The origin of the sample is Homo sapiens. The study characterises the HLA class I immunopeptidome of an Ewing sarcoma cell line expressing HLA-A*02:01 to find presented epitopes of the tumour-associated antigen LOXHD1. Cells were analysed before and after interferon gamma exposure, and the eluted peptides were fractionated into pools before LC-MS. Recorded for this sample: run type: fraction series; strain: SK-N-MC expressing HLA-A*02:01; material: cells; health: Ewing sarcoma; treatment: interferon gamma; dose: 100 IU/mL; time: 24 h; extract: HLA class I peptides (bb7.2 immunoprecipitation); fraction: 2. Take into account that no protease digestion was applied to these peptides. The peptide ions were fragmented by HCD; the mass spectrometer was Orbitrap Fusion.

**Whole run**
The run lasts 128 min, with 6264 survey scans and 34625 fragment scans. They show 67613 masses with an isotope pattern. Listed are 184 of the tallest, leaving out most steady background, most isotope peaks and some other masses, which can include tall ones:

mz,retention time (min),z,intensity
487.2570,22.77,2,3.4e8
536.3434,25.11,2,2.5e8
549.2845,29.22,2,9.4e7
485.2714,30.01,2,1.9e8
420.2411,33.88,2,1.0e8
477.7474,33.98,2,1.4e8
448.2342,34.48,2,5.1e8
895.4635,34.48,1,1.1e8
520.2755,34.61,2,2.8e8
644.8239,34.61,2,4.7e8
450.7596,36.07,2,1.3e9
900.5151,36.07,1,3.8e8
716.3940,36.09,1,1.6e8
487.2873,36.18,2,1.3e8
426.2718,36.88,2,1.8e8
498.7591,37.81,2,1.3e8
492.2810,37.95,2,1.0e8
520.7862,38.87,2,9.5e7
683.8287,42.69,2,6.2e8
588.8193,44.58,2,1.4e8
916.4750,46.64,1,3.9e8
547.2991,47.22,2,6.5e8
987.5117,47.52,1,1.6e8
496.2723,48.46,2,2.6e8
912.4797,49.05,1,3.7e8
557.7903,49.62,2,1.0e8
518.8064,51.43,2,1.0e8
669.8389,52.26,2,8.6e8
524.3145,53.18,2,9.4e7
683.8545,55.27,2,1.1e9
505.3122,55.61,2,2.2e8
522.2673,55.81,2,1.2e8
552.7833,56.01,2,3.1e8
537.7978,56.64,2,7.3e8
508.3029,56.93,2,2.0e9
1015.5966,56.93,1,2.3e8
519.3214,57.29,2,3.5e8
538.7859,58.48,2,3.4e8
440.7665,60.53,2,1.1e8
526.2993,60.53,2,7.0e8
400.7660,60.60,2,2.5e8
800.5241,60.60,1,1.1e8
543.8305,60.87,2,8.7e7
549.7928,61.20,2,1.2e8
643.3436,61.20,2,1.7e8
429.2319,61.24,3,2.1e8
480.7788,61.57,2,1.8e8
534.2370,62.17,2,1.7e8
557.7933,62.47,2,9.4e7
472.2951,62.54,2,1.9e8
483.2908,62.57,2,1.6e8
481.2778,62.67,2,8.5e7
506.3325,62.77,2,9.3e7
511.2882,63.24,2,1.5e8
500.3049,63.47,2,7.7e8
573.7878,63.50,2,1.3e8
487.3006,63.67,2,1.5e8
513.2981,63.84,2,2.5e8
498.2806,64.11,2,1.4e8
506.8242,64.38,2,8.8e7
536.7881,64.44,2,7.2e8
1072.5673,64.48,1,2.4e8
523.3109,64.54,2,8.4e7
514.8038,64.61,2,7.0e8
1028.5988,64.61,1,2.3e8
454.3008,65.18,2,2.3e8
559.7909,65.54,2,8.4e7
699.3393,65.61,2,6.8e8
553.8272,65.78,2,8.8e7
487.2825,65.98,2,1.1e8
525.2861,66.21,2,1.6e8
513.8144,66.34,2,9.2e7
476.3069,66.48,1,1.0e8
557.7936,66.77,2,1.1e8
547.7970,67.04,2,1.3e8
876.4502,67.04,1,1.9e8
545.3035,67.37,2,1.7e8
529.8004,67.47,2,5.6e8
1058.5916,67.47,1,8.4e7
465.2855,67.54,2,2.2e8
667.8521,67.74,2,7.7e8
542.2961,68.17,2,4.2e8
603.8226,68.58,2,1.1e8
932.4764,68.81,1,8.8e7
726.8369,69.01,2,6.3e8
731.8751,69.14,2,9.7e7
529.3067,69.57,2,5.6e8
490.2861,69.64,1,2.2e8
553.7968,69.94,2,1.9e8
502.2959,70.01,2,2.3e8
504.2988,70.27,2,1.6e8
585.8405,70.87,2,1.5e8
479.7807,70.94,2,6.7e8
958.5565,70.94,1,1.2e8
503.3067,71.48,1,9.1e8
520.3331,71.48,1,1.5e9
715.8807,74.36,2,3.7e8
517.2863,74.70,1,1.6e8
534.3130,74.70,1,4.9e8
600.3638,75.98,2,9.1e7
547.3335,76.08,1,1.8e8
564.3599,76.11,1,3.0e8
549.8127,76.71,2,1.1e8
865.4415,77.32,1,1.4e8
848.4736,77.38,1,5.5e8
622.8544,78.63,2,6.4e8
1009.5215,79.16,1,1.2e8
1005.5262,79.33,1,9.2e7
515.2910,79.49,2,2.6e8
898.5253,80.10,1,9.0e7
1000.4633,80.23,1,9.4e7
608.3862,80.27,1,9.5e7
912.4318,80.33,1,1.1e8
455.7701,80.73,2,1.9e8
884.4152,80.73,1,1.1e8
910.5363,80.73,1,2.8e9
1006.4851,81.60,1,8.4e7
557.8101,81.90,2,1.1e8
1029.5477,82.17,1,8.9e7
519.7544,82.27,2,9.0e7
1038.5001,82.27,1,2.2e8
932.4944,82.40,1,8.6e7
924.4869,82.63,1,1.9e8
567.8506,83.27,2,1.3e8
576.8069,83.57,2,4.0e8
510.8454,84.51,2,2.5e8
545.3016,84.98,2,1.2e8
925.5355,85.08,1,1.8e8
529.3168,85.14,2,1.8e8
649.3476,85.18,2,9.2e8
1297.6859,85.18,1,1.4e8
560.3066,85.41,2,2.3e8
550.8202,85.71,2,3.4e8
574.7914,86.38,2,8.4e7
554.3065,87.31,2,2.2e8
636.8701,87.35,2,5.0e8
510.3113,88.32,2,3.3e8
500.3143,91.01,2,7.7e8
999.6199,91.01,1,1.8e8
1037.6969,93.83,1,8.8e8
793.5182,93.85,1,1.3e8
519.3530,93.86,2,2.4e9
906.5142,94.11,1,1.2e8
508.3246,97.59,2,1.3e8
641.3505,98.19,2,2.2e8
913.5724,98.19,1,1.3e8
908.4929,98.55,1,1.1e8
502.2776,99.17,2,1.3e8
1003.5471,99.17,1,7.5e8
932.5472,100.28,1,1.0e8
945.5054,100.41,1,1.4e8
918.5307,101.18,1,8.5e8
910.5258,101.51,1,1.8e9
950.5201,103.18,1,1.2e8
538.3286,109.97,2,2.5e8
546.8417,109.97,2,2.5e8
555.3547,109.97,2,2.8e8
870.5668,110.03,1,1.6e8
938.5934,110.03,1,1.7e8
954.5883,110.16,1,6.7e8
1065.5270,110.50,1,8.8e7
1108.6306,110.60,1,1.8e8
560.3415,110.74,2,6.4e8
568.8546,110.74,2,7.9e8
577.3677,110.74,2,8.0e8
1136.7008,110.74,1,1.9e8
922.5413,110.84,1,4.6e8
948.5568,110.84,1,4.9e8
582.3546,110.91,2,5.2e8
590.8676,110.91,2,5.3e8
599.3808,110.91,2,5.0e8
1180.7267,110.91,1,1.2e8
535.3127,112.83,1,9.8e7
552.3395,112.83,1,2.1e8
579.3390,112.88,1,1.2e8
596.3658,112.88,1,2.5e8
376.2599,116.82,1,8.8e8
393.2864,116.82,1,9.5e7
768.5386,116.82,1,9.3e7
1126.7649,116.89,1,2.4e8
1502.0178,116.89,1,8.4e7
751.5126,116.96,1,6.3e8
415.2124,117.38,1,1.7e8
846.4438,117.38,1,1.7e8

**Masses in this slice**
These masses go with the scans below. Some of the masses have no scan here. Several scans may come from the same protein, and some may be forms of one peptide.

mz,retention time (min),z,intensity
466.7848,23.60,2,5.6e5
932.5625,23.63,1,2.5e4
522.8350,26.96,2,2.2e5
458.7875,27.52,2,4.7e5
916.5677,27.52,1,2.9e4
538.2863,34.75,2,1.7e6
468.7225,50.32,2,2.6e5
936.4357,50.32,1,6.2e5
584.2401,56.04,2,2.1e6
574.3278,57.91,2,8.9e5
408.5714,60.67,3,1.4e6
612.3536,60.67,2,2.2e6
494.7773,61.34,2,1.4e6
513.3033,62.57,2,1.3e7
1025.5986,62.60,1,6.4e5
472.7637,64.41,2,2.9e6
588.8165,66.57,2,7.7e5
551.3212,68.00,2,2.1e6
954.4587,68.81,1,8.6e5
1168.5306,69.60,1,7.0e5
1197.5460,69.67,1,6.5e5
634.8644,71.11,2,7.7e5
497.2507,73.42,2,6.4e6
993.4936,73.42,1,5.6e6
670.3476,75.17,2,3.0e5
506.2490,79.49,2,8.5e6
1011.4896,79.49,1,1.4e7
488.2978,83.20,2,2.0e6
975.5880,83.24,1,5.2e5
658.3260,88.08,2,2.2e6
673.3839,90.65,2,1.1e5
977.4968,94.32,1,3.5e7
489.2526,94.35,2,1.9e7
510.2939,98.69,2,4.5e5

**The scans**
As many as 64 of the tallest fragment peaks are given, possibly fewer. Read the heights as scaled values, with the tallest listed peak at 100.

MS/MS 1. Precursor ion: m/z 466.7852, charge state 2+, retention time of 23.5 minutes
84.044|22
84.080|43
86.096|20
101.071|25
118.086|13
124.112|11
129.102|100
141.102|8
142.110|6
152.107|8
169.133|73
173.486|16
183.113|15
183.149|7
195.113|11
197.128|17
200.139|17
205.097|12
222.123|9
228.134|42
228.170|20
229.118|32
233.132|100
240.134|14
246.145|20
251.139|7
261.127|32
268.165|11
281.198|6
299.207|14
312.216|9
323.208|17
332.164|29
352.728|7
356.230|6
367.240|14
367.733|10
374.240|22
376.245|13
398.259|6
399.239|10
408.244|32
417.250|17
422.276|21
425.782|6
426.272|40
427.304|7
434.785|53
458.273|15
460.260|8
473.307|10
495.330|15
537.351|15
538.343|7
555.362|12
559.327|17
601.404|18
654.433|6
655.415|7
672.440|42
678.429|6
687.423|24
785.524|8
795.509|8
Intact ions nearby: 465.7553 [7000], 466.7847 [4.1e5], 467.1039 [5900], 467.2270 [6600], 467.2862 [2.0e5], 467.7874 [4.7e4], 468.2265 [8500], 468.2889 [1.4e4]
Putative peptide: M(ox)LAKVKQV
Confidence: almost certain, 99%
Alternatives: nothing close
Fragment assignments:
m/z 84.044: immonium Q-NH3
m/z 84.080: immonium K-NH3
m/z 86.096: immonium L/I
m/z 101.071: immonium Q
m/z 118.086: y(1)
m/z 197.128: b(2)-CH4SO
m/z 228.134: y(2)-H2O
m/z 229.118: y(2)-NH3
m/z 233.132: a(2)
m/z 246.145: y(2)
m/z 261.127: b(2)
m/z 268.165: b(3)-CH4SO
m/z 299.207: int(AKV)
m/z 332.164: b(3)
m/z 356.230: y(3)-H2O
m/z 374.240: y(3)
m/z 399.239: b(7)-H2O²⁺
m/z 408.244: b(7)²⁺
m/z 427.304: int(AKVK)
m/z 434.785: p-CH4SO²⁺
m/z 458.273: p-NH3²⁺
m/z 460.260: b(4)
m/z 473.307: y(4)
m/z 495.330: b(5)-CH4SO
m/z 559.327: b(5)
m/z 601.404: y(5)
m/z 655.415: y(6)-NH3
m/z 672.440: y(6)
m/z 687.423: b(6)
m/z 785.524: y(7)

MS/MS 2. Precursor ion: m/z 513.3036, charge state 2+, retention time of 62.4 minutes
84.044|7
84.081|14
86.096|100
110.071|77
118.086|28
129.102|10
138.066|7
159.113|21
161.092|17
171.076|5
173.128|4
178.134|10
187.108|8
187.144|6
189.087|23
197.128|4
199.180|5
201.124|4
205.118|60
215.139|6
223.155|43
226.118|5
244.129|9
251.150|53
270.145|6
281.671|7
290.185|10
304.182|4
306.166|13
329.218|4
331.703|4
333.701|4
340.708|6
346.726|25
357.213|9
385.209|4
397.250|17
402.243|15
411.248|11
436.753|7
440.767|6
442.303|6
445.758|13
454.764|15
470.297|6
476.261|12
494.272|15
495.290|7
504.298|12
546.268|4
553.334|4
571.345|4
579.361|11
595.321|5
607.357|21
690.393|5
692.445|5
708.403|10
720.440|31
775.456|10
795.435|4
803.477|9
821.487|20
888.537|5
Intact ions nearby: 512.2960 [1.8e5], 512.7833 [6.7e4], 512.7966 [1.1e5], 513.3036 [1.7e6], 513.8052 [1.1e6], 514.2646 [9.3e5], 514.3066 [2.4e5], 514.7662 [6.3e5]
Putative peptide: HLKDILTSV
Confidence: almost certain, 99%
Alternatives: nothing close
Fragment assignments:
m/z 84.081: immonium K-NH3
m/z 86.096: immonium L/I
m/z 110.071: immonium H
m/z 118.086: y(1)
m/z 161.092: int(TS-CO)
m/z 171.076: int(TS-H2O)
m/z 187.108: y(2)-H2O
m/z 187.144: int(LT-CO)
m/z 189.087: int(TS)
m/z 197.128: int(LT-H2O)
m/z 205.118: y(2)
m/z 215.139: int(LT)
m/z 223.155: a(2)
m/z 244.129: int(KD)
m/z 251.150: b(2)
m/z 304.182: b(5)²⁺
m/z 306.166: y(3)
m/z 357.213: int(LKD)
m/z 402.243: b(7)-H2O²⁺
m/z 411.248: b(7)²⁺
m/z 445.758: b(8)-H2O²⁺
m/z 454.764: b(8)²⁺
m/z 470.297: int(LKDI)
m/z 476.261: b(4)-H2O
m/z 494.272: b(4)
m/z 504.298: p-H2O²⁺
m/z 579.361: a(5)
m/z 607.357: b(5)
m/z 692.445: a(6)
m/z 720.440: b(6)
m/z 775.456: y(7)
m/z 803.477: b(7)-H2O
m/z 821.487: b(7)
m/z 888.537: y(8)

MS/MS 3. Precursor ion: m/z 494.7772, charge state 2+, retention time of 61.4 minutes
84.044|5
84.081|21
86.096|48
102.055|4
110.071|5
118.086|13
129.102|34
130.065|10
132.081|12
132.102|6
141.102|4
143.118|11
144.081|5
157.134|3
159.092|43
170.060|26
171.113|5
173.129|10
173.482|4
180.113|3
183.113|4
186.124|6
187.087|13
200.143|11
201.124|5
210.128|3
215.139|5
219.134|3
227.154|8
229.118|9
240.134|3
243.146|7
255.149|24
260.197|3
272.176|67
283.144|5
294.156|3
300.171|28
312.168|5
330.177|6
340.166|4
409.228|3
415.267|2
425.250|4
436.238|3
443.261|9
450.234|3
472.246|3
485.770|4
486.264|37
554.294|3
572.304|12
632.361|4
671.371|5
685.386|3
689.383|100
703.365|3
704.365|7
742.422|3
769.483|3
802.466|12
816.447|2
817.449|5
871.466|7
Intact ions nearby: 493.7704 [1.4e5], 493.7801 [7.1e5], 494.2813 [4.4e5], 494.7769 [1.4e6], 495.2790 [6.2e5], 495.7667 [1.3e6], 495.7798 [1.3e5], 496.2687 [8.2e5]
Putative peptide: WIGGKSLEV
Confidence: almost certain, 99%
Alternatives: nothing close
Fragment assignments:
m/z 84.044: immonium E-H2O
m/z 84.081: immonium K-NH3
m/z 86.096: immonium L/I
m/z 102.055: immonium E
m/z 118.086: y(1)
m/z 143.118: int(IG-CO)
m/z 159.092: immonium W
m/z 171.113: int(IG)
m/z 173.129: int(SL-CO)
m/z 183.113: int(SL-H2O)
m/z 186.124: int(GK)
m/z 201.124: int(SL)
m/z 229.118: y(2)-H2O
m/z 243.146: int(GGK)
m/z 272.176: a(2)
m/z 300.171: b(2)
m/z 330.177: int(GGKS)
m/z 436.238: b(8)²⁺
m/z 485.770: p-H2O²⁺
m/z 486.264: p-NH3²⁺
m/z 632.361: y(6)
m/z 671.371: y(7)-H2O
m/z 689.383: y(7)
m/z 742.422: b(7)
m/z 802.466: y(8)
m/z 871.466: b(8)

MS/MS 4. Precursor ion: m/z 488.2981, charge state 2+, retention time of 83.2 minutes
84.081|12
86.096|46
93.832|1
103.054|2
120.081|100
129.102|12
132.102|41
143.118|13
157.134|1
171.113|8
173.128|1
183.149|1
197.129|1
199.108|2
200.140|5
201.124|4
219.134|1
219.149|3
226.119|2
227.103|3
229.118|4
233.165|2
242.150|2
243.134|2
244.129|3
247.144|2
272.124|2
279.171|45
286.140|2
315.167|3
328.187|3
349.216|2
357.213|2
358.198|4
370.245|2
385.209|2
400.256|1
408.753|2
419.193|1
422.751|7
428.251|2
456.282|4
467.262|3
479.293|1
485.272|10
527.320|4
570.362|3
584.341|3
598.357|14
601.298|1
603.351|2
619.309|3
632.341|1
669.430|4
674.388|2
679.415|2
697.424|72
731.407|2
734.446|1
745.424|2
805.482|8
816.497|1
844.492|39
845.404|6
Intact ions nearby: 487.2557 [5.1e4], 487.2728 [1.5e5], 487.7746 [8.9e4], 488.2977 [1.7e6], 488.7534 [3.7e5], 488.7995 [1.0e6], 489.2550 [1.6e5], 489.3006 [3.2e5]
Putative peptide: VLGSAGLVFL
Confidence: highly likely, 95%
Alternatives: nothing close
Fragment assignments:
m/z 86.096: immonium L/I
m/z 120.081: immonium F
m/z 132.102: y(1)
m/z 143.118: int(LG-CO)
m/z 171.113: int(LG)
m/z 219.149: int(VF-CO)
m/z 242.150: int(AGL)
m/z 247.144: int(VF)
m/z 279.171: y(2)
m/z 357.213: b(4)
m/z 400.256: a(5)
m/z 428.251: b(5)
m/z 467.262: b(6)-H2O
m/z 479.293: p-H2O²⁺
m/z 485.272: b(6)
m/z 570.362: a(7)
m/z 598.357: b(7)
m/z 669.430: a(8)
m/z 679.415: b(8)-H2O
m/z 697.424: b(8)
m/z 745.424: y(8)-H2O
m/z 816.497: a(9)
m/z 844.492: b(9)

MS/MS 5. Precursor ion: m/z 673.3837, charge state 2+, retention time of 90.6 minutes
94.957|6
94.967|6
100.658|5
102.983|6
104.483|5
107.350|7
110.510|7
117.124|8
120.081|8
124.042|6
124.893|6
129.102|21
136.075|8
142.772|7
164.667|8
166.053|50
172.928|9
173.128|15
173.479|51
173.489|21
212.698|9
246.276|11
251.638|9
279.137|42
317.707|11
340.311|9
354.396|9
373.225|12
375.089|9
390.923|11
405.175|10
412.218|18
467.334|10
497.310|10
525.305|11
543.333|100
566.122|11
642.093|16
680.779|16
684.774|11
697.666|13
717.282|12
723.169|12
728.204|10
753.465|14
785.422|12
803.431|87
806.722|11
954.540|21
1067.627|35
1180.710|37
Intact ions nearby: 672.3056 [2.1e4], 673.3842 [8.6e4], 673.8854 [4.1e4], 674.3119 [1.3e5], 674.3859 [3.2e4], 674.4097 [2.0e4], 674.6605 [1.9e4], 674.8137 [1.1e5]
Putative peptide: KMLGIPISNILM(ox)
Confidence: almost certain, 99%
Alternatives: nothing close
Fragment assignments:
m/z 166.053: y(1)
m/z 279.137: y(2)
m/z 373.225: b(3)
m/z 412.218: int(PISN)
m/z 525.305: b(10)-H2O²⁺
m/z 543.333: b(5)
m/z 753.465: b(7)
m/z 785.422: y(7)-H2O
m/z 803.431: y(7)
m/z 954.540: b(9)
m/z 1067.627: b(10)
m/z 1180.710: b(11)

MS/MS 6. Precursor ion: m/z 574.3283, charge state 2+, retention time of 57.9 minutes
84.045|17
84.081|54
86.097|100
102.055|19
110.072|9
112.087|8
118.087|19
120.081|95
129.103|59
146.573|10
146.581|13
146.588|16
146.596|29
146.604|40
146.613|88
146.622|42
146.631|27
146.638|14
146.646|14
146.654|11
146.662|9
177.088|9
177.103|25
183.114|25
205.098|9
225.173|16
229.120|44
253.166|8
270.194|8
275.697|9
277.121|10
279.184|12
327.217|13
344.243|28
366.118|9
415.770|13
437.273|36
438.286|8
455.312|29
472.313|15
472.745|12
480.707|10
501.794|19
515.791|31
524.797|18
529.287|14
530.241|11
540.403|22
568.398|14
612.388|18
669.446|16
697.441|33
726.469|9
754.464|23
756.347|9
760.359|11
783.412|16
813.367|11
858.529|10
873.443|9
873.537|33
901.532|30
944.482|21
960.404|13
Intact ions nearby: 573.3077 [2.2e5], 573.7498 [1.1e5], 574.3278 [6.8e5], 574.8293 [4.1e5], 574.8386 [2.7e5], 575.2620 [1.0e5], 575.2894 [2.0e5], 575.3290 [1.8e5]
Putative peptide: RIGKIEGFEV
Confidence: almost certain, 99%
Alternatives: nothing close
Fragment assignments:
m/z 84.045: immonium E-H2O
m/z 84.081: immonium K-NH3
m/z 86.097: immonium L/I
m/z 102.055: immonium E
m/z 112.087: immonium R-NH3
m/z 118.087: y(1)
m/z 120.081: immonium F
m/z 229.120: y(2)-H2O
m/z 253.166: b(2)-NH3
m/z 270.194: b(2)
m/z 275.697: b(5)-H2O²⁺
m/z 327.217: b(3)
m/z 438.286: b(4)-NH3
m/z 455.312: b(4)
m/z 515.791: b(9)²⁺
m/z 540.403: a(5)
m/z 568.398: b(5)
m/z 669.446: a(6)
m/z 697.441: b(6)
m/z 726.469: a(7)
m/z 754.464: b(7)
m/z 873.537: a(8)
m/z 901.532: b(8)

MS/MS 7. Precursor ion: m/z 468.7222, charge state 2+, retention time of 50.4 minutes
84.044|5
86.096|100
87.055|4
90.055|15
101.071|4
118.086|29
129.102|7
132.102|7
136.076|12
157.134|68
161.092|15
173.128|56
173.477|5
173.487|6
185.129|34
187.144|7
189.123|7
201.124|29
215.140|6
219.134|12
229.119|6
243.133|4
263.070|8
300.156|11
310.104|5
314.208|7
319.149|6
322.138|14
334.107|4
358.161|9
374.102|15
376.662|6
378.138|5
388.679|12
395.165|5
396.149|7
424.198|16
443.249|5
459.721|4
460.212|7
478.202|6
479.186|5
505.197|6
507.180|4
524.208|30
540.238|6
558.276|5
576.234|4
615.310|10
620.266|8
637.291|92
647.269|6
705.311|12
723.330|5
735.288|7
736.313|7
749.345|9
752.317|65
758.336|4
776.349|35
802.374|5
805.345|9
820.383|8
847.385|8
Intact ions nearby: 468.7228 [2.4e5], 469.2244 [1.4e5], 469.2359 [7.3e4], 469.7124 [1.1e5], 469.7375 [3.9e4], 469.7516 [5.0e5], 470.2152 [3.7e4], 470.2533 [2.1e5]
Putative peptide: SLIEDM(ox)AAA
Confidence: almost certain, 99%
Alternatives: nothing close
Fragment assignments:
m/z 84.044: immonium E-H2O
m/z 86.096: immonium L/I
m/z 90.055: y(1)
m/z 161.092: y(2)
m/z 173.128: a(2)
m/z 201.124: b(2)
m/z 314.208: b(3)
m/z 334.107: int(DM(ox)A)
m/z 358.161: int(IED)
m/z 443.249: b(4)
m/z 460.212: p-NH3²⁺
m/z 505.197: int(IEDM(ox))
m/z 558.276: b(5)
m/z 705.311: b(6)
m/z 736.313: y(7)
m/z 758.336: b(7)-H2O
m/z 776.349: b(7)
m/z 847.385: b(8)

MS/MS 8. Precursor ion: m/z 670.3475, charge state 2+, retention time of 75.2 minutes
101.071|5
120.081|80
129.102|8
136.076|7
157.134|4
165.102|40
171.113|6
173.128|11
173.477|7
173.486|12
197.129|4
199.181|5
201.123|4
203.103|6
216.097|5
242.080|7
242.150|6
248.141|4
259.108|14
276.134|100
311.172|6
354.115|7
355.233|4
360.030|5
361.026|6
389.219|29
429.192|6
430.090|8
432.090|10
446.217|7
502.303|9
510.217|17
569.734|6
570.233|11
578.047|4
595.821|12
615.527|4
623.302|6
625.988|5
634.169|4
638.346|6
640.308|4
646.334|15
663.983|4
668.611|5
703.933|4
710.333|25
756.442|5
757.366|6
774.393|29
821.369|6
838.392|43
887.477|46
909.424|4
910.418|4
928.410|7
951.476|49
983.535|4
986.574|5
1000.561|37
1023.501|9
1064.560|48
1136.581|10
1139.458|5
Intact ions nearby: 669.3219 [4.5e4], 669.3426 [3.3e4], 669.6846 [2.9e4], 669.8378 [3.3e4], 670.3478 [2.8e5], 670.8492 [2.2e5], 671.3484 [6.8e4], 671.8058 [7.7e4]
Putative peptide: FQIIQSIRM(ox)GM
Confidence: highly likely, 95%
Alternatives: nothing close
Fragment assignments:
m/z 101.071: immonium Q
m/z 120.081: immonium F
m/z 173.128: int(SI-CO)
m/z 201.123: int(SI)
m/z 216.097: int(QS)
m/z 242.150: int(QI)
m/z 248.141: a(2)
m/z 259.108: b(2)-NH3
m/z 276.134: b(2)
m/z 354.115: y(3)
m/z 355.233: int(QII)
m/z 389.219: b(3)
m/z 446.217: y(4)-CH4SO
m/z 502.303: b(4)
m/z 510.217: y(4)
m/z 595.821: b(10)²⁺
m/z 623.302: y(5)
m/z 638.346: p-CH4SO²⁺
m/z 646.334: y(6)-CH4SO
m/z 710.333: y(6)
m/z 774.393: y(7)-CH4SO
m/z 821.369: y(7)-NH3
m/z 838.392: y(7)
m/z 887.477: y(8)-CH4SO
m/z 951.476: y(8)
m/z 986.574: b(8)
m/z 1000.561: y(9)-CH4SO
m/z 1064.560: y(9)

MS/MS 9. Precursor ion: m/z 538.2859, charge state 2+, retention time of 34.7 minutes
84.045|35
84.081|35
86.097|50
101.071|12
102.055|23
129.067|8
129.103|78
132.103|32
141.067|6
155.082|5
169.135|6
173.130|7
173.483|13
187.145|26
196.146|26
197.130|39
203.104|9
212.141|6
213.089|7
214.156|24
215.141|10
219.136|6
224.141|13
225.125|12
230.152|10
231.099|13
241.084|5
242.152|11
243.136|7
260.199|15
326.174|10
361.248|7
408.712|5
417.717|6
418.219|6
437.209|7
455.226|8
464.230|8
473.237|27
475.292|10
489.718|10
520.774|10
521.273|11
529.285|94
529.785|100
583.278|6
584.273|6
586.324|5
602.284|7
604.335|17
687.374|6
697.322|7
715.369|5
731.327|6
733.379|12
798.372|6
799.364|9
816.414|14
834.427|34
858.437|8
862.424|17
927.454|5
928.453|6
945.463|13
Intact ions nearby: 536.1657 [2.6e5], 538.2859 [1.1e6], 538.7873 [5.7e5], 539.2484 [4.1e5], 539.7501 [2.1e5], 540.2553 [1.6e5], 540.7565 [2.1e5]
Putative peptide: QLTEENTKL
Confidence: almost certain, 99%
Alternatives: nothing close
Fragment assignments:
m/z 84.045: immonium E-H2O
m/z 84.081: immonium K-NH3
m/z 86.097: immonium L/I
m/z 101.071: a(1)
m/z 102.055: immonium E
m/z 132.103: y(1)
m/z 214.156: a(2)
m/z 224.141: b(2)-H2O
m/z 225.125: b(2)-NH3
m/z 242.152: b(2)
m/z 260.199: y(2)
m/z 326.174: b(3)-NH3
m/z 361.248: y(3)
m/z 408.712: y(7)-H2O²⁺
m/z 417.717: y(7)²⁺
m/z 418.219: y(7)²⁺+i
m/z 464.230: b(8)-NH3²⁺
m/z 473.237: int(ENTK)
m/z 475.292: y(4)
m/z 529.285: p-H2O²⁺
m/z 529.785: p-H2O²⁺+i
m/z 583.278: b(5)-H2O
m/z 586.324: y(5)-H2O
m/z 604.335: y(5)
m/z 697.322: b(6)-H2O
m/z 715.369: y(6)-H2O
m/z 733.379: y(6)
m/z 798.372: b(7)-H2O
m/z 816.414: y(7)-H2O
m/z 834.427: y(7)
m/z 927.454: b(8)-NH3
m/z 928.453: b(8)-NH3+i

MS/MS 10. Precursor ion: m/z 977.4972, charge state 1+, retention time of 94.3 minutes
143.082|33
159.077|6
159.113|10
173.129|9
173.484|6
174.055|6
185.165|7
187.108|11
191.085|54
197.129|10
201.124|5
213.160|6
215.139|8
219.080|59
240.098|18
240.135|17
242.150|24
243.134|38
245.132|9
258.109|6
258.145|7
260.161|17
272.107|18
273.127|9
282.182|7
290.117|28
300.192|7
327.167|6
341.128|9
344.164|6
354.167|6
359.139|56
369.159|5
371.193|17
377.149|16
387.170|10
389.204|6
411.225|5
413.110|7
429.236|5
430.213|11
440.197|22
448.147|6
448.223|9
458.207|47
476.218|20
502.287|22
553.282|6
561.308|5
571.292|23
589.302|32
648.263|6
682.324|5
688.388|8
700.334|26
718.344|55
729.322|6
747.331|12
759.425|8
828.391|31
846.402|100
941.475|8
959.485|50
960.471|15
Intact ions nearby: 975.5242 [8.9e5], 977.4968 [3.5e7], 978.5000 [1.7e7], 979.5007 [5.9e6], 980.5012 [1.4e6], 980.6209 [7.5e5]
Putative peptide: SMASVLEQL
Confidence: almost certain, 99%
Alternatives: nothing close
Fragment assignments:
m/z 159.077: int(AS)
m/z 159.113: int(SV-CO)
m/z 185.165: int(VL-CO)
m/z 187.108: int(SV)
m/z 191.085: a(2)
m/z 213.160: int(VL)
m/z 215.139: int(LE-CO)
m/z 219.080: b(2)
m/z 240.098: int(EQ-H2O)
m/z 240.135: int(ASV-H2O)
m/z 242.150: y(2)-H2O
m/z 243.134: int(LE)
m/z 258.109: int(EQ)
m/z 258.145: int(ASV)
m/z 260.161: y(2)
m/z 282.182: int(SVL-H2O)
m/z 290.117: b(3)
m/z 300.192: int(SVL)
m/z 359.139: b(4)-H2O
m/z 371.193: y(3)-H2O
m/z 377.149: b(4)
m/z 389.204: y(3)
m/z 429.236: int(SVLE)
m/z 448.223: a(5)
m/z 458.207: b(5)-H2O
m/z 476.218: b(5)
m/z 502.287: y(4)
m/z 561.308: a(6)
m/z 571.292: b(6)-H2O
m/z 589.302: b(6)
m/z 688.388: y(6)
m/z 700.334: b(7)-H2O
m/z 718.344: b(7)
m/z 759.425: y(7)
m/z 828.391: b(8)-H2O
m/z 846.402: b(8)
m/z 959.485: p-H2O
m/z 960.471: p-NH3

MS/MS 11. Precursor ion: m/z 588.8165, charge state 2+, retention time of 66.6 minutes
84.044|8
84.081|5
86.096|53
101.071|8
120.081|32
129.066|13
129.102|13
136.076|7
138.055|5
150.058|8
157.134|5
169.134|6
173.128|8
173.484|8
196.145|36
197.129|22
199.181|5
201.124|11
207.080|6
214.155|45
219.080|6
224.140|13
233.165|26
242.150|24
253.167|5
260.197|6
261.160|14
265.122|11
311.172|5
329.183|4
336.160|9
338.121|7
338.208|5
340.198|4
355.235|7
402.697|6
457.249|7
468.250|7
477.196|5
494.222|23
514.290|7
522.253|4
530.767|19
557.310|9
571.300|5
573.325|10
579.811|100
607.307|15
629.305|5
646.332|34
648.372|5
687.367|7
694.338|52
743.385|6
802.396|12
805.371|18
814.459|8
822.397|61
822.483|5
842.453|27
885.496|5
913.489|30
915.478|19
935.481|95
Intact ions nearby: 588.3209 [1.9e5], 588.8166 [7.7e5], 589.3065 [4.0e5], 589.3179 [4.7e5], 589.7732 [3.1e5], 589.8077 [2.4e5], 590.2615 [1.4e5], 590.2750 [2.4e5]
Putative peptide: QIIQSIRMGM
Confidence: almost certain, 99%
Alternatives: nothing close
Fragment assignments:
m/z 84.044: immonium Q-NH3
m/z 86.096: immonium L/I
m/z 101.071: a(1)
m/z 150.058: y(1)
m/z 173.128: int(SI-CO)
m/z 201.124: int(SI)
m/z 207.080: y(2)
m/z 214.155: a(2)
m/z 224.140: b(2)-H2O
m/z 242.150: b(2)
m/z 311.172: int(IQS-H2O)
m/z 329.183: int(IQS)
m/z 338.121: y(3)
m/z 338.208: b(3)-NH3
m/z 355.235: b(3)
m/z 402.697: y(7)-H2O²⁺
m/z 477.196: y(4)-NH3
m/z 494.222: y(4)
m/z 514.290: b(9)²⁺
m/z 579.811: p-H2O²⁺
m/z 607.307: y(5)
m/z 694.338: y(6)
m/z 805.371: y(7)-NH3
m/z 822.397: y(7)
m/z 822.483: b(7)-NH3
m/z 935.481: y(8)

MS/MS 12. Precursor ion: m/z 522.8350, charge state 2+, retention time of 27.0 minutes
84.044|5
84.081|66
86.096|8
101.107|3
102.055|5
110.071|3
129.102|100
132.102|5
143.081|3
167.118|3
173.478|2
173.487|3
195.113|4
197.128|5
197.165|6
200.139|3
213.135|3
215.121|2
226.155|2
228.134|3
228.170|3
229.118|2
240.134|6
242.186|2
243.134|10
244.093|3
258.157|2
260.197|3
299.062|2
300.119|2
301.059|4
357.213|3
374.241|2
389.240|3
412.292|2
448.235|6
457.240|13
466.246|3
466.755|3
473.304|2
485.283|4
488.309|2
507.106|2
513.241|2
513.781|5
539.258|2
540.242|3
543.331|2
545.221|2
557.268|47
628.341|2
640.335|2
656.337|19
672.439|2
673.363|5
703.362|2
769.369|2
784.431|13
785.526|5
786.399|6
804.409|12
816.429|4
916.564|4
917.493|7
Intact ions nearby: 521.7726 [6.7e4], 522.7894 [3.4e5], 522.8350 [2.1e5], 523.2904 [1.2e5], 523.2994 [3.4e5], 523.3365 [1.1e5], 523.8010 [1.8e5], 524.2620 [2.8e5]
Against scan 1, the neutral mass is about 112.10 Da heavier. Recurring here: scan 1's y(3), y(4), y(6) and y(7).
Putative peptide: KMLAKVKQV
Confidence: highly likely, 85%
Alternatives: nothing close
Fragment assignments:
m/z 84.044: immonium Q-NH3
m/z 84.081: immonium K-NH3
m/z 86.096: immonium L/I
m/z 101.107: a(1)
m/z 228.134: y(2)-H2O
m/z 229.118: y(2)-NH3
m/z 357.213: y(3)-NH3
m/z 374.241: y(3)
m/z 473.304: y(4)
m/z 672.439: y(6)
m/z 785.526: y(7)
m/z 916.564: y(8)
Probably co-isolated: KLTAENEKL, charge 2, m/z 523.30; its peaks: y(1) 132.102, b(2) 242.186, y(2) 260.197, y(3) 389.240, y(6) 703.362, b(7) 786.399, y(7) 804.409, y(8) 917.493

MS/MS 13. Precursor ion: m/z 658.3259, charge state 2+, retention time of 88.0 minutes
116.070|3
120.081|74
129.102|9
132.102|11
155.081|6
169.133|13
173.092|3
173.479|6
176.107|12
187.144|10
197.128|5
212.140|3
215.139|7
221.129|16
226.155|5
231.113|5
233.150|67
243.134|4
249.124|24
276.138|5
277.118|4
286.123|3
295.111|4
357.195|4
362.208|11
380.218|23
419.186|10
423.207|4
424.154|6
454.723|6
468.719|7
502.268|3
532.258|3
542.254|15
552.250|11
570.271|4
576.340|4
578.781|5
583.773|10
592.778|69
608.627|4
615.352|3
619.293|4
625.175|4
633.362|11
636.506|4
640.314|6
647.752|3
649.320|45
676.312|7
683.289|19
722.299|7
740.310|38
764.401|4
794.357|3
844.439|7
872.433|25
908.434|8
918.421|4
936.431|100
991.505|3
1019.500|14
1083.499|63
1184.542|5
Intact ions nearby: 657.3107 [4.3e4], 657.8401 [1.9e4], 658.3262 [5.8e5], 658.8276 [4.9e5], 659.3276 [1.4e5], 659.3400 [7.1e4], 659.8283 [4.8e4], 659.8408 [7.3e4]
Putative peptide: none found

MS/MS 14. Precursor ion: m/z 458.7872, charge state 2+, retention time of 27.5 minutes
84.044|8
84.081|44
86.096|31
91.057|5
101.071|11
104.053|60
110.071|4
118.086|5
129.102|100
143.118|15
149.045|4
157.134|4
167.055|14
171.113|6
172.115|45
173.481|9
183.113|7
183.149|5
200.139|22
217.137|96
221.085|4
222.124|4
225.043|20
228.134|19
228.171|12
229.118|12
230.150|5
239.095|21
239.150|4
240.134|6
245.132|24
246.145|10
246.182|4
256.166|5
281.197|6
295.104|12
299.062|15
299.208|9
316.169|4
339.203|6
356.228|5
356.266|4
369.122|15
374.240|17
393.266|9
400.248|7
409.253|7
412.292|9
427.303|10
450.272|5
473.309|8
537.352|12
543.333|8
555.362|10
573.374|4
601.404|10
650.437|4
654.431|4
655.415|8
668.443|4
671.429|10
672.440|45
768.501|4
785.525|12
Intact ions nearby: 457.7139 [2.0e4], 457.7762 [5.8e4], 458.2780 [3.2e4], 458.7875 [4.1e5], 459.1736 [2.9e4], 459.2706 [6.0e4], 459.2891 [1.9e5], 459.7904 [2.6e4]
Against scan 1, the neutral mass is about 16.00 Da lighter. Shared peaks include scan 1's y(1), y(2), y(3), y(4), y(5), y(6) and y(7). Moved by the same mass, divided by the ion's charge: scan 1's b(2) to 245.132, b(3) to 316.169, b(5) to 543.333, b(6) to 671.429, b(7)²⁺ to 400.248.
Putative peptide: MLAKVKQV
Confidence: almost certain, 99%
Alternatives: nothing close
Fragment assignments:
m/z 84.044: immonium Q-NH3
m/z 84.081: immonium K-NH3
m/z 86.096: immonium L/I
m/z 101.071: immonium Q
m/z 104.053: immonium M
m/z 118.086: y(1)
m/z 200.139: int(AK)
m/z 217.137: a(2)
m/z 228.134: y(2)-H2O
m/z 228.171: int(KV)
m/z 229.118: y(2)-NH3
m/z 245.132: b(2)
m/z 246.145: y(2)
m/z 299.208: int(AKV)
m/z 316.169: b(3)
m/z 356.228: y(3)-H2O
m/z 356.266: int(KVK)
m/z 374.240: y(3)
m/z 393.266: y(7)²⁺
m/z 400.248: b(7)²⁺
m/z 412.292: int(LAKV)
m/z 427.303: int(AKVK)
m/z 450.272: p-NH3²⁺
m/z 473.309: y(4)
m/z 543.333: b(5)
m/z 601.404: y(5)
m/z 655.415: y(6)-NH3
m/z 671.429: b(6)
m/z 672.440: y(6)
m/z 768.501: y(7)-NH3
m/z 785.525: y(7)

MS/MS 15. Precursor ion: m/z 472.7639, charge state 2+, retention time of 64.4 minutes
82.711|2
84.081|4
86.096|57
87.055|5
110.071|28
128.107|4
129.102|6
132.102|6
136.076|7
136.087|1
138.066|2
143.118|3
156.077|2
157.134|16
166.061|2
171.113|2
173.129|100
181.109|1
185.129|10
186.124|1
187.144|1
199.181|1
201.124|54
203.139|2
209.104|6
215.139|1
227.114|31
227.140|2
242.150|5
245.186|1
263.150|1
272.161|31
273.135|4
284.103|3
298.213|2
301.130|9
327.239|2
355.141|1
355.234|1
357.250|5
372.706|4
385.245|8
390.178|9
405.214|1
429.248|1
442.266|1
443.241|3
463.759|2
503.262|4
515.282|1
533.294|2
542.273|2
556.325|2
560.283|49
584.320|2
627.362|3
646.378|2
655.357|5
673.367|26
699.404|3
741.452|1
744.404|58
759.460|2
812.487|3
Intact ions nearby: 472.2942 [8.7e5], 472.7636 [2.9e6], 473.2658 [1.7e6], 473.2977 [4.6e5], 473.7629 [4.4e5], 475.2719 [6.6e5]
Putative peptide: SLAIGLYHA
Confidence: almost certain, 99%
Alternatives: nothing close
Fragment assignments:
m/z 86.096: immonium L/I
m/z 110.071: immonium H
m/z 136.076: immonium Y
m/z 143.118: int(IG-CO)
m/z 157.134: int(LA-CO)
m/z 171.113: int(IG)
m/z 173.129: a(2)
m/z 185.129: int(LA)
m/z 201.124: b(2)
m/z 209.104: y(2)-H2O
m/z 227.114: y(2)
m/z 242.150: int(AIG)
m/z 272.161: b(3)
m/z 273.135: int(YH-CO)
m/z 298.213: int(LAI)
m/z 301.130: int(YH)
m/z 355.234: int(LAIG)
m/z 357.250: a(4)
m/z 372.706: y(7)²⁺
m/z 385.245: b(4)
m/z 390.178: y(3)
m/z 429.248: y(8)²⁺
m/z 442.266: b(5)
m/z 463.759: p-H2O²⁺
m/z 503.262: y(4)
m/z 560.283: y(5)
m/z 673.367: y(6)
m/z 744.404: y(7)

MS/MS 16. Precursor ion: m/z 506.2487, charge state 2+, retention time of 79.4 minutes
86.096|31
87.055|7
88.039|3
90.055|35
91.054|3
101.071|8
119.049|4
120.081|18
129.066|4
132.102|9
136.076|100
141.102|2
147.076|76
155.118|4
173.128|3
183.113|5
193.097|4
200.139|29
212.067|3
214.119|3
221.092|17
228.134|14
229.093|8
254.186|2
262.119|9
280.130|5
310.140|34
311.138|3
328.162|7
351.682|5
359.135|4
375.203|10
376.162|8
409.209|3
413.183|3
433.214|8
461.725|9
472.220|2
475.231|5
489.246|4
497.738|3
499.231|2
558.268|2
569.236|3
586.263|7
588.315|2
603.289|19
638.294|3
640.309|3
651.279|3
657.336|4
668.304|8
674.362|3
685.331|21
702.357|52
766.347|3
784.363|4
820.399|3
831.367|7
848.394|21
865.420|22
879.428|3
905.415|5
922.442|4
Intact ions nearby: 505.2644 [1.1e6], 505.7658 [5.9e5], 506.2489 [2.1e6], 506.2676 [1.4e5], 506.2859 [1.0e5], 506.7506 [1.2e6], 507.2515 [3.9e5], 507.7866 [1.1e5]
Putative peptide: NLFNNVYGA
Confidence: almost certain, 99%
Alternatives: nothing close
Fragment assignments:
m/z 86.096: immonium L/I
m/z 87.055: a(1)
m/z 90.055: y(1)
m/z 120.081: immonium F
m/z 129.066: y(2)-H2O
m/z 136.076: immonium Y
m/z 147.076: y(2)
m/z 193.097: int(YG-CO)
m/z 200.139: a(2)
m/z 214.119: int(NV)
m/z 221.092: int(YG)
m/z 228.134: b(2)
m/z 229.093: int(NN)
m/z 262.119: int(FN)
m/z 310.140: y(3)
m/z 328.162: int(NNV)
m/z 375.203: b(3)
m/z 376.162: int(FNN)
m/z 409.209: y(4)
m/z 472.220: b(4)-NH3
m/z 475.231: int(FNNV)
m/z 489.246: b(4)
m/z 497.738: p-NH3²⁺
m/z 586.263: b(5)-NH3
m/z 603.289: b(5)
m/z 674.362: a(6)
m/z 685.331: b(6)-NH3
m/z 702.357: b(6)
m/z 784.363: y(7)
m/z 848.394: b(7)-NH3
m/z 865.420: b(7)
m/z 905.415: b(8)-NH3
m/z 922.442: b(8)

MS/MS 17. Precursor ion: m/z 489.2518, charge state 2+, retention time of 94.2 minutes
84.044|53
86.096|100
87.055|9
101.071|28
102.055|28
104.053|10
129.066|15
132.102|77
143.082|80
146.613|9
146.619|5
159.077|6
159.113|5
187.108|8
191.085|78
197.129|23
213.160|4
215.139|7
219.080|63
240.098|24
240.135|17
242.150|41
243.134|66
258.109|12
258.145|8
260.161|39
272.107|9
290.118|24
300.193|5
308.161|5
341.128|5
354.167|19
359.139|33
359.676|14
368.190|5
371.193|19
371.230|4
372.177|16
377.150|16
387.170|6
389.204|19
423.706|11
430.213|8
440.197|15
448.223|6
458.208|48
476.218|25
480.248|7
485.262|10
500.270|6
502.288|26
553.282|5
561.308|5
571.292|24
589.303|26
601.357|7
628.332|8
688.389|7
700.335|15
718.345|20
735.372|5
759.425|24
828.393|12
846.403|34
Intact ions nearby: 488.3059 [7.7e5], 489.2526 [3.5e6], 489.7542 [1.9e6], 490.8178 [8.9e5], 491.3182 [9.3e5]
Same neutral mass as scan 10, at another charge and at about the same time. Recurring here: scan 10's b(6), b(7), b(8), y(2), y(3), y(4), y(6) and y(7).
Putative peptide: SMASVLEQL
Confidence: almost certain, 99%
Alternatives: nothing close
Fragment assignments:
m/z 84.044: immonium E-H2O
m/z 86.096: immonium L/I
m/z 101.071: immonium Q
m/z 102.055: immonium E
m/z 104.053: immonium M
m/z 132.102: y(1)
m/z 159.077: int(AS)
m/z 159.113: int(SV-CO)
m/z 187.108: int(SV)
m/z 191.085: a(2)
m/z 213.160: int(VL)
m/z 219.080: b(2)
m/z 240.098: int(EQ-H2O)
m/z 240.135: int(ASV-H2O)
m/z 242.150: y(2)-H2O
m/z 243.134: y(2)-NH3
m/z 258.109: int(EQ)
m/z 258.145: int(ASV)
m/z 260.161: y(2)
m/z 272.107: b(3)-H2O
m/z 290.118: b(3)
m/z 300.193: int(SVL)
m/z 359.139: b(4)-H2O
m/z 371.193: y(3)-H2O
m/z 371.230: int(ASVL)
m/z 372.177: y(3)-NH3
m/z 377.150: b(4)
m/z 389.204: y(3)
m/z 448.223: a(5)
m/z 458.208: b(5)-H2O
m/z 476.218: b(5)
m/z 480.248: p-H2O²⁺
m/z 485.262: y(4)-NH3
m/z 502.288: y(4)
m/z 561.308: a(6)
m/z 571.292: b(6)-H2O
m/z 589.303: b(6)
m/z 601.357: y(5)
m/z 688.389: y(6)
m/z 700.335: b(7)-H2O
m/z 718.345: b(7)
m/z 759.425: y(7)
m/z 828.393: b(8)-H2O
m/z 846.403: b(8)

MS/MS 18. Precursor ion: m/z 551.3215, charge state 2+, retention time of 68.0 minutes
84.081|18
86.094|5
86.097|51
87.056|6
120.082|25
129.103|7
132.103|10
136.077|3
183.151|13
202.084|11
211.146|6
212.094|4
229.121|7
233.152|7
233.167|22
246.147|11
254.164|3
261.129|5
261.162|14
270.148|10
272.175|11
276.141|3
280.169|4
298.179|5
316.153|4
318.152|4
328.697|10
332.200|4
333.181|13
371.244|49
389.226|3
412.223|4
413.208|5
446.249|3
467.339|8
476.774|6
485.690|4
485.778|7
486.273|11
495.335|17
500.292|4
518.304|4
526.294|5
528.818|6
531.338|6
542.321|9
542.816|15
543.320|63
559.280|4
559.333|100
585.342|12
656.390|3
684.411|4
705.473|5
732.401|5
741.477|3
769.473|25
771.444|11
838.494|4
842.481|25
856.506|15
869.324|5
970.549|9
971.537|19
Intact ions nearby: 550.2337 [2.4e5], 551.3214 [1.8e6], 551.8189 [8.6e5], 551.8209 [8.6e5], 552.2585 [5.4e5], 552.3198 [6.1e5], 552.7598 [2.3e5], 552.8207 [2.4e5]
Putative peptide: KM(ox)LGIPISNI
Confidence: almost certain, 99%
Alternatives: nothing close
Fragment assignments:
m/z 84.081: immonium K-NH3
m/z 86.097: immonium L/I
m/z 87.056: immonium N
m/z 132.103: y(1)
m/z 183.151: int(IP-CO)
m/z 202.084: int(SN)
m/z 211.146: int(IP)
m/z 229.121: y(2)-NH3
m/z 246.147: y(2)
m/z 261.129: int(M(ox)L)
m/z 276.141: b(2)
m/z 280.169: b(5)²⁺
m/z 298.179: int(PIS)
m/z 316.153: y(3)-NH3
m/z 318.152: int(M(ox)LG)
m/z 328.697: b(6)²⁺
m/z 333.181: y(3)
m/z 389.226: b(3)
m/z 412.223: int(PISN)
m/z 446.249: b(4)
m/z 476.774: b(9)-H2O²⁺
m/z 485.778: b(9)²⁺
m/z 495.335: b(5)-CH4SO
m/z 526.294: y(5)-NH3
m/z 531.338: a(5)
m/z 542.321: p-H2O²⁺
m/z 542.816: p-NH3²⁺
m/z 543.320: y(5)
m/z 559.333: b(5)
m/z 656.390: b(6)
m/z 705.473: b(7)-CH4SO
m/z 741.477: a(7)
m/z 769.473: b(7)
m/z 838.494: b(8)-H2O
m/z 856.506: b(8)
m/z 970.549: b(9)
Probably co-isolated: FLASVVDPRV, charge 2, m/z 551.82; its peaks: b(2) 261.162, b(3) 332.200, y(3) 371.244, y(4) 486.273, b(5) 518.304, y(5) 585.342, y(6) 684.411, b(7) 732.401, y(7) 771.444, y(8) 842.481

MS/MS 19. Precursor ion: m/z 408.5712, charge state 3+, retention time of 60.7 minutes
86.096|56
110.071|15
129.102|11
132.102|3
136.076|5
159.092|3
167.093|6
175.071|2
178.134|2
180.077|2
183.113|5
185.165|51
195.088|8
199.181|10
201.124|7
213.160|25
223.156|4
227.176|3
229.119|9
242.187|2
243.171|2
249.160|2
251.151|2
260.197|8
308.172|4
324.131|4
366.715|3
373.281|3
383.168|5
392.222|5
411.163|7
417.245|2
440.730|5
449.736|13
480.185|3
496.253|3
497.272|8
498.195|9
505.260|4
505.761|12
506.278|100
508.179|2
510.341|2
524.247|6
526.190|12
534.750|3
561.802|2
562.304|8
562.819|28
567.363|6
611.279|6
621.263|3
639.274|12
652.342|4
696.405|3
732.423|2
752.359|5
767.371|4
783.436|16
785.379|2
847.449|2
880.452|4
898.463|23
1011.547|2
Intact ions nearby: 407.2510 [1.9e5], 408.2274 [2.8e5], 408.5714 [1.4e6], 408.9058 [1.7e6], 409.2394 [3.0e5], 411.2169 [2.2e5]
Putative peptide: VLLDSEGHIKL
Confidence: almost certain, 99%
Alternatives: nothing close
Fragment assignments:
m/z 86.096: immonium L/I
m/z 110.071: immonium H
m/z 132.102: y(1)
m/z 167.093: int(GH-CO)
m/z 185.165: a(2)
m/z 195.088: int(GH)
m/z 199.181: int(LL-CO)
m/z 201.124: int(LD-CO)
m/z 213.160: b(2)
m/z 223.156: int(HI-CO)
m/z 227.176: int(LL)
m/z 229.119: int(LD)
m/z 242.187: y(2)-H2O
m/z 243.171: y(2)-NH3
m/z 251.151: int(HI)
m/z 260.197: y(2)
m/z 308.172: int(GHI)
m/z 324.131: int(EGH)
m/z 373.281: y(3)
m/z 392.222: y(7)²⁺
m/z 411.163: int(SEGH)
m/z 440.730: y(8)-H2O²⁺
m/z 449.736: y(8)²⁺
m/z 497.272: y(9)-H2O²⁺
m/z 506.278: y(9)²⁺
m/z 510.341: y(4)
m/z 562.819: y(10)²⁺
m/z 567.363: y(5)
m/z 696.405: y(6)
m/z 783.436: y(7)
m/z 880.452: y(8)-H2O
m/z 898.463: y(8)
m/z 1011.547: y(9)

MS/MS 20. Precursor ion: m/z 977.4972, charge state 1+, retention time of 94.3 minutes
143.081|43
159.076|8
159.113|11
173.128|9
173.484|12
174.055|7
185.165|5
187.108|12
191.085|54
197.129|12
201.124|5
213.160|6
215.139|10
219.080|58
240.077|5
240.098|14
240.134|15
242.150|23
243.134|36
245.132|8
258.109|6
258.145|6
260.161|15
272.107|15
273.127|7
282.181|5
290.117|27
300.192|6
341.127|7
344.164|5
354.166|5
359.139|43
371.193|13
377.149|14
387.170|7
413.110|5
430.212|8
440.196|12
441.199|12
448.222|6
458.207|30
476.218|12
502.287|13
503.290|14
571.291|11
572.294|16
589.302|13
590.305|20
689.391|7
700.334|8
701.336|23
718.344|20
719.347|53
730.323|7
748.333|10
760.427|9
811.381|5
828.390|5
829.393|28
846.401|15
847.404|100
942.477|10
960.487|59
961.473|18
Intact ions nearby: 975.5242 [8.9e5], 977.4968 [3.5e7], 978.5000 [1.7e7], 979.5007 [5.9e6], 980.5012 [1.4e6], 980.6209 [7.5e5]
Same precursor as scan 10 and at about the same time. The peaks in common include that scan's b(3), b(4), b(5), b(6), b(7), b(8), y(2) and y(4).
Putative peptide: SMASVLEQL
Confidence: almost certain, 99%
Alternatives: nothing close
Fragment assignments:
m/z 191.085: a(2)
m/z 219.080: b(2)
m/z 240.134: int(ASV-H2O)
m/z 242.150: y(2)-H2O
m/z 258.145: int(ASV)
m/z 260.161: y(2)
m/z 282.181: int(SVL-H2O)
m/z 290.117: b(3)
m/z 300.192: int(SVL)
m/z 359.139: b(4)-H2O
m/z 371.193: y(3)-H2O
m/z 377.149: b(4)
m/z 448.222: a(5)
m/z 458.207: b(5)-H2O
m/z 476.218: b(5)
m/z 502.287: y(4)
m/z 571.291: b(6)-H2O
m/z 589.302: b(6)
m/z 700.334: b(7)-H2O
m/z 718.344: b(7)
m/z 828.390: b(8)-H2O
m/z 846.401: b(8)

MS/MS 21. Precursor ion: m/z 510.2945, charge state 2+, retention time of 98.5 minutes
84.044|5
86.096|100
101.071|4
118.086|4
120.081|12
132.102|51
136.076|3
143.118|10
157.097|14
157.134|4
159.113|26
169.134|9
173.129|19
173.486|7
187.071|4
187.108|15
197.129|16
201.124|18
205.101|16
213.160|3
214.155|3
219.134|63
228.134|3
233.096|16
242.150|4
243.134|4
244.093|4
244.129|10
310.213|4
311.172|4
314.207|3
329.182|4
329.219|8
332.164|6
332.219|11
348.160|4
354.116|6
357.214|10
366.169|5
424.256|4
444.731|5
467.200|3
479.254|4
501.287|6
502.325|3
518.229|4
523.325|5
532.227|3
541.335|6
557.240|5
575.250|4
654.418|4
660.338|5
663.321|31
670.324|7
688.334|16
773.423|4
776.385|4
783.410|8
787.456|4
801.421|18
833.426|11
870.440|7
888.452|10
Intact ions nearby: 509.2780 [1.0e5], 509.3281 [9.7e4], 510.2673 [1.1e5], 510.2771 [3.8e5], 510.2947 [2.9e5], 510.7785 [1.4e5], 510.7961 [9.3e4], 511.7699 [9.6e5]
Putative peptide: QLSLVLM(ox)SL
Confidence: more likely than not, 80%
Alternatives: TINVLIM(ox)TV [less likely, 10%]
Fragment assignments (top candidate):
m/z 84.044: immonium Q-NH3
m/z 86.096: immonium L/I
m/z 101.071: a(1)
m/z 132.102: y(1)
m/z 201.124: y(2)-H2O
m/z 213.160: int(LV)
m/z 214.155: a(2)
m/z 219.134: y(2)
m/z 242.150: b(2)
m/z 311.172: b(3)-H2O
m/z 314.207: int(LSL)
m/z 329.182: b(3)
m/z 348.160: y(3)-H2O
m/z 366.169: y(3)
m/z 424.256: b(4)-H2O
m/z 479.254: y(4)
m/z 501.287: p-H2O²⁺
m/z 523.325: b(5)-H2O
m/z 541.335: b(5)
m/z 654.418: b(6)
Probably co-isolated: TMVGEGILSL, charge 2, m/z 510.28; its peaks: b(2) 233.096, b(3) 332.164, y(3) 332.219, y(5) 502.325, b(5) 518.229, b(6) 575.250, b(7) 688.334, y(8) 787.456, b(8) 801.421, b(9) 888.452

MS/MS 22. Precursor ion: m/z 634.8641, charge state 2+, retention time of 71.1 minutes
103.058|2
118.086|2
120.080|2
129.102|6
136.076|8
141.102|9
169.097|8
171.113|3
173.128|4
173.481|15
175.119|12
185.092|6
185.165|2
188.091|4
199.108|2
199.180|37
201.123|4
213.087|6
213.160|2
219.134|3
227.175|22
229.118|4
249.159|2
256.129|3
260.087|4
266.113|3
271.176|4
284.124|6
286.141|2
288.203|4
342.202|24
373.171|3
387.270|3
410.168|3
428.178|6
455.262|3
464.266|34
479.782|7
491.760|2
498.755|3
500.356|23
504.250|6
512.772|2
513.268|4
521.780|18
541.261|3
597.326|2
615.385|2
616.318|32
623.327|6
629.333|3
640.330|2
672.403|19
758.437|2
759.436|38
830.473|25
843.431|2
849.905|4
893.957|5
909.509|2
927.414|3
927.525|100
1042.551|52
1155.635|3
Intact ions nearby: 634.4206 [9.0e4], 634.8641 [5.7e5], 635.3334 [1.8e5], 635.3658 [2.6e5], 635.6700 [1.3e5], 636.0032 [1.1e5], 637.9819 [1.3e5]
Putative peptide: LLDPASGDLVIR
Confidence: almost certain, 99%
Alternatives: nothing close
Fragment assignments:
m/z 141.102: int(PA-CO)
m/z 169.097: int(PA)
m/z 175.119: y(1)
m/z 185.092: int(DP-CO)
m/z 185.165: int(LV-CO)
m/z 199.180: a(2)
m/z 201.123: int(LD-CO)
m/z 213.087: int(DP)
m/z 213.160: int(LV)
m/z 227.175: b(2)
m/z 229.118: int(LD)
m/z 256.129: int(PAS)
m/z 260.087: int(SGD)
m/z 271.176: y(2)-NH3
m/z 284.124: int(DPA)
m/z 286.141: int(GDL)
m/z 288.203: y(2)
m/z 342.202: b(3)
m/z 373.171: int(SGDL)
m/z 387.270: y(3)
m/z 428.178: int(PASGD)
m/z 455.262: y(9)-H2O²⁺
m/z 464.266: y(9)²⁺
m/z 500.356: y(4)
m/z 512.772: y(10)-H2O²⁺
m/z 513.268: y(10)-NH3²⁺
m/z 521.780: y(10)²⁺
m/z 541.261: int(PASGDL)
m/z 597.326: b(6)
m/z 615.385: y(5)
m/z 672.403: y(6)
m/z 759.436: y(7)
m/z 830.473: y(8)
m/z 909.509: y(9)-H2O
m/z 927.525: y(9)
m/z 1042.551: y(10)
m/z 1155.635: y(11)

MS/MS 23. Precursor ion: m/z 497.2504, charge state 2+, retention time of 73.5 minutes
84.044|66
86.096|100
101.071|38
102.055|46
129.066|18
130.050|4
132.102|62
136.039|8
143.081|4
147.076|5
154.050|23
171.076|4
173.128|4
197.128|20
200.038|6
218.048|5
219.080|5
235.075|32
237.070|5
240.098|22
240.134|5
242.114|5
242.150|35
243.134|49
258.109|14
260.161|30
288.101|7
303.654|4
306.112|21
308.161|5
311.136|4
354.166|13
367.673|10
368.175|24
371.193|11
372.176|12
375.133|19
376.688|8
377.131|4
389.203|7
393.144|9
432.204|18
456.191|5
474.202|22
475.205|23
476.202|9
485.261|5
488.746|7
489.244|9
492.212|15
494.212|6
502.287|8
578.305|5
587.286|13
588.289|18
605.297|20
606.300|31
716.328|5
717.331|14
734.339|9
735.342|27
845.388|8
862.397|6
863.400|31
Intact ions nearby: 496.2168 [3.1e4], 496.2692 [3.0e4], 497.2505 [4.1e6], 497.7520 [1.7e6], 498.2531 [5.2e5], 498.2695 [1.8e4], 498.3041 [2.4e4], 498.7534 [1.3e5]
Compared with scan 10, the neutral mass is about 16.00 Da heavier. Recurring here: scan 10's y(2), y(3) and y(4). Shifted by that mass: that scan's b(2) to 235.075, b(3) to 306.112, b(4) to 393.144, b(5) to 492.212, b(6) to 605.297.
Putative peptide: SM(ox)ASVLEQL
Confidence: almost certain, 99%
Alternatives: nothing close
Fragment assignments:
m/z 84.044: immonium E-H2O
m/z 86.096: immonium L/I
m/z 101.071: immonium Q
m/z 102.055: immonium E
m/z 132.102: y(1)
m/z 171.076: b(2)-CH4SO
m/z 219.080: int(M(ox)A)
m/z 235.075: b(2)
m/z 240.098: int(EQ-H2O)
m/z 242.114: b(3)-CH4SO
m/z 242.150: y(2)-H2O
m/z 243.134: y(2)-NH3
m/z 258.109: int(EQ)
m/z 260.161: y(2)
m/z 288.101: b(3)-H2O
m/z 306.112: b(3)
m/z 371.193: y(3)-H2O
m/z 372.176: y(3)-NH3
m/z 375.133: b(4)-H2O
m/z 389.203: y(3)
m/z 393.144: b(4)
m/z 474.202: b(5)-H2O
m/z 485.261: y(4)-NH3
m/z 492.212: b(5)
m/z 502.287: y(4)
m/z 587.286: b(6)-H2O
m/z 605.297: b(6)
m/z 716.328: b(7)-H2O
m/z 734.339: b(7)
m/z 862.397: b(8)

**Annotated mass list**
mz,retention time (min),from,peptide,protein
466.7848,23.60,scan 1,M(ox)LAKVKQV,IFI44L
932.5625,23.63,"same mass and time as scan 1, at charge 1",M(ox)LAKVKQV,IFI44L
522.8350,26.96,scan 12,KMLAKVKQV,IFI44L
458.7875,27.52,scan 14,MLAKVKQV,IFI44L
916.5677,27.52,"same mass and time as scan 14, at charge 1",MLAKVKQV,IFI44L
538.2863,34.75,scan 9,QLTEENTKL,MTPAP
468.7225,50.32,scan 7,SLIEDM(ox)AAA,MTPAP
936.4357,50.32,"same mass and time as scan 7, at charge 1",SLIEDM(ox)AAA,MTPAP
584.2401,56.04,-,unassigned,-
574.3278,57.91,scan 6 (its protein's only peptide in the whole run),RIGKIEGFEV,PPP1R7 (rests on one peptide)
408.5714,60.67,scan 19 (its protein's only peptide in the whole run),VLLDSEGHIKL,PRKCI (rests on one peptide)
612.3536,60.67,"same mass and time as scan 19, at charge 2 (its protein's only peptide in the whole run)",VLLDSEGHIKL,PRKCI (rests on one peptide)
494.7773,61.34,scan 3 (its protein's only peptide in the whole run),WIGGKSLEV,TMEM263 (rests on one peptide)
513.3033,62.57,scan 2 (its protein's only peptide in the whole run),HLKDILTSV,TADA1 (rests on one peptide)
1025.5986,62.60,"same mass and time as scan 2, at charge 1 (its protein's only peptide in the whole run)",HLKDILTSV,TADA1 (rests on one peptide)
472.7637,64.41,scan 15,SLAIGLYHA,SLC5A6
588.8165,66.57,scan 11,QIIQSIRMGM,SERP1 (or a close relative)
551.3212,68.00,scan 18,KM(ox)LGIPISNI,IFI44L
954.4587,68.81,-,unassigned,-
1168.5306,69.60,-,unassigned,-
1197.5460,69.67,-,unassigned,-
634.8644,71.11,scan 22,LLDPASGDLVIR,KIF22
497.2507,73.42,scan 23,SM(ox)ASVLEQL,CLUH
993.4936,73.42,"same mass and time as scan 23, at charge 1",SM(ox)ASVLEQL,CLUH
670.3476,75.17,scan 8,FQIIQSIRM(ox)GM,SERP1 (or a close relative)
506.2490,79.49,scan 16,NLFNNVYGA,CLUH
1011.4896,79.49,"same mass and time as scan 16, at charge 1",NLFNNVYGA,CLUH
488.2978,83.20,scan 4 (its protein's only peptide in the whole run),VLGSAGLVFL,CNNM3 (rests on one peptide)
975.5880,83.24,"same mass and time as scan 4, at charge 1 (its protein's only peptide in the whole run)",VLGSAGLVFL,CNNM3 (rests on one peptide)
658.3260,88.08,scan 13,unassigned,-
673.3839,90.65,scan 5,KMLGIPISNILM(ox),IFI44L
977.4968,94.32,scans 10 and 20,SMASVLEQL,CLUH
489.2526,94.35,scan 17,SMASVLEQL,CLUH
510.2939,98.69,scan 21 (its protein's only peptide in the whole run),QLSLVLM(ox)SL (uncertain),"SMIM30, if the peptide is right (rests on one peptide)"

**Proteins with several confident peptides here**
- Scans 1, 5, 12, 14 and 18: 4 peptides of Interferon-induced protein 44-like (IFI44L, Q53G44). These scans cover residues 334-342 and 389-400 of its 452 residues.
- Scans 7 and 9: 2 peptides of Poly(A) RNA polymerase, mitochondrial (MTPAP, Q9NVV4). These scans cover residues 198-206 and 212-220 of its 582 residues.
- Scans 8 and 11: 2 peptides of Stress-associated endoplasmic reticulum protein 1 (SERP1, Q9Y6X1). These scans cover residues 56-66 of its 66 residues. Each could also come from a close relative.
- Scans 10, 16, 17, 20 and 23: 2 peptides of Clustered mitochondria protein homolog (CLUH, O75153). These scans cover residues 1006-1014 and 1229-1237 of its 1309 residues.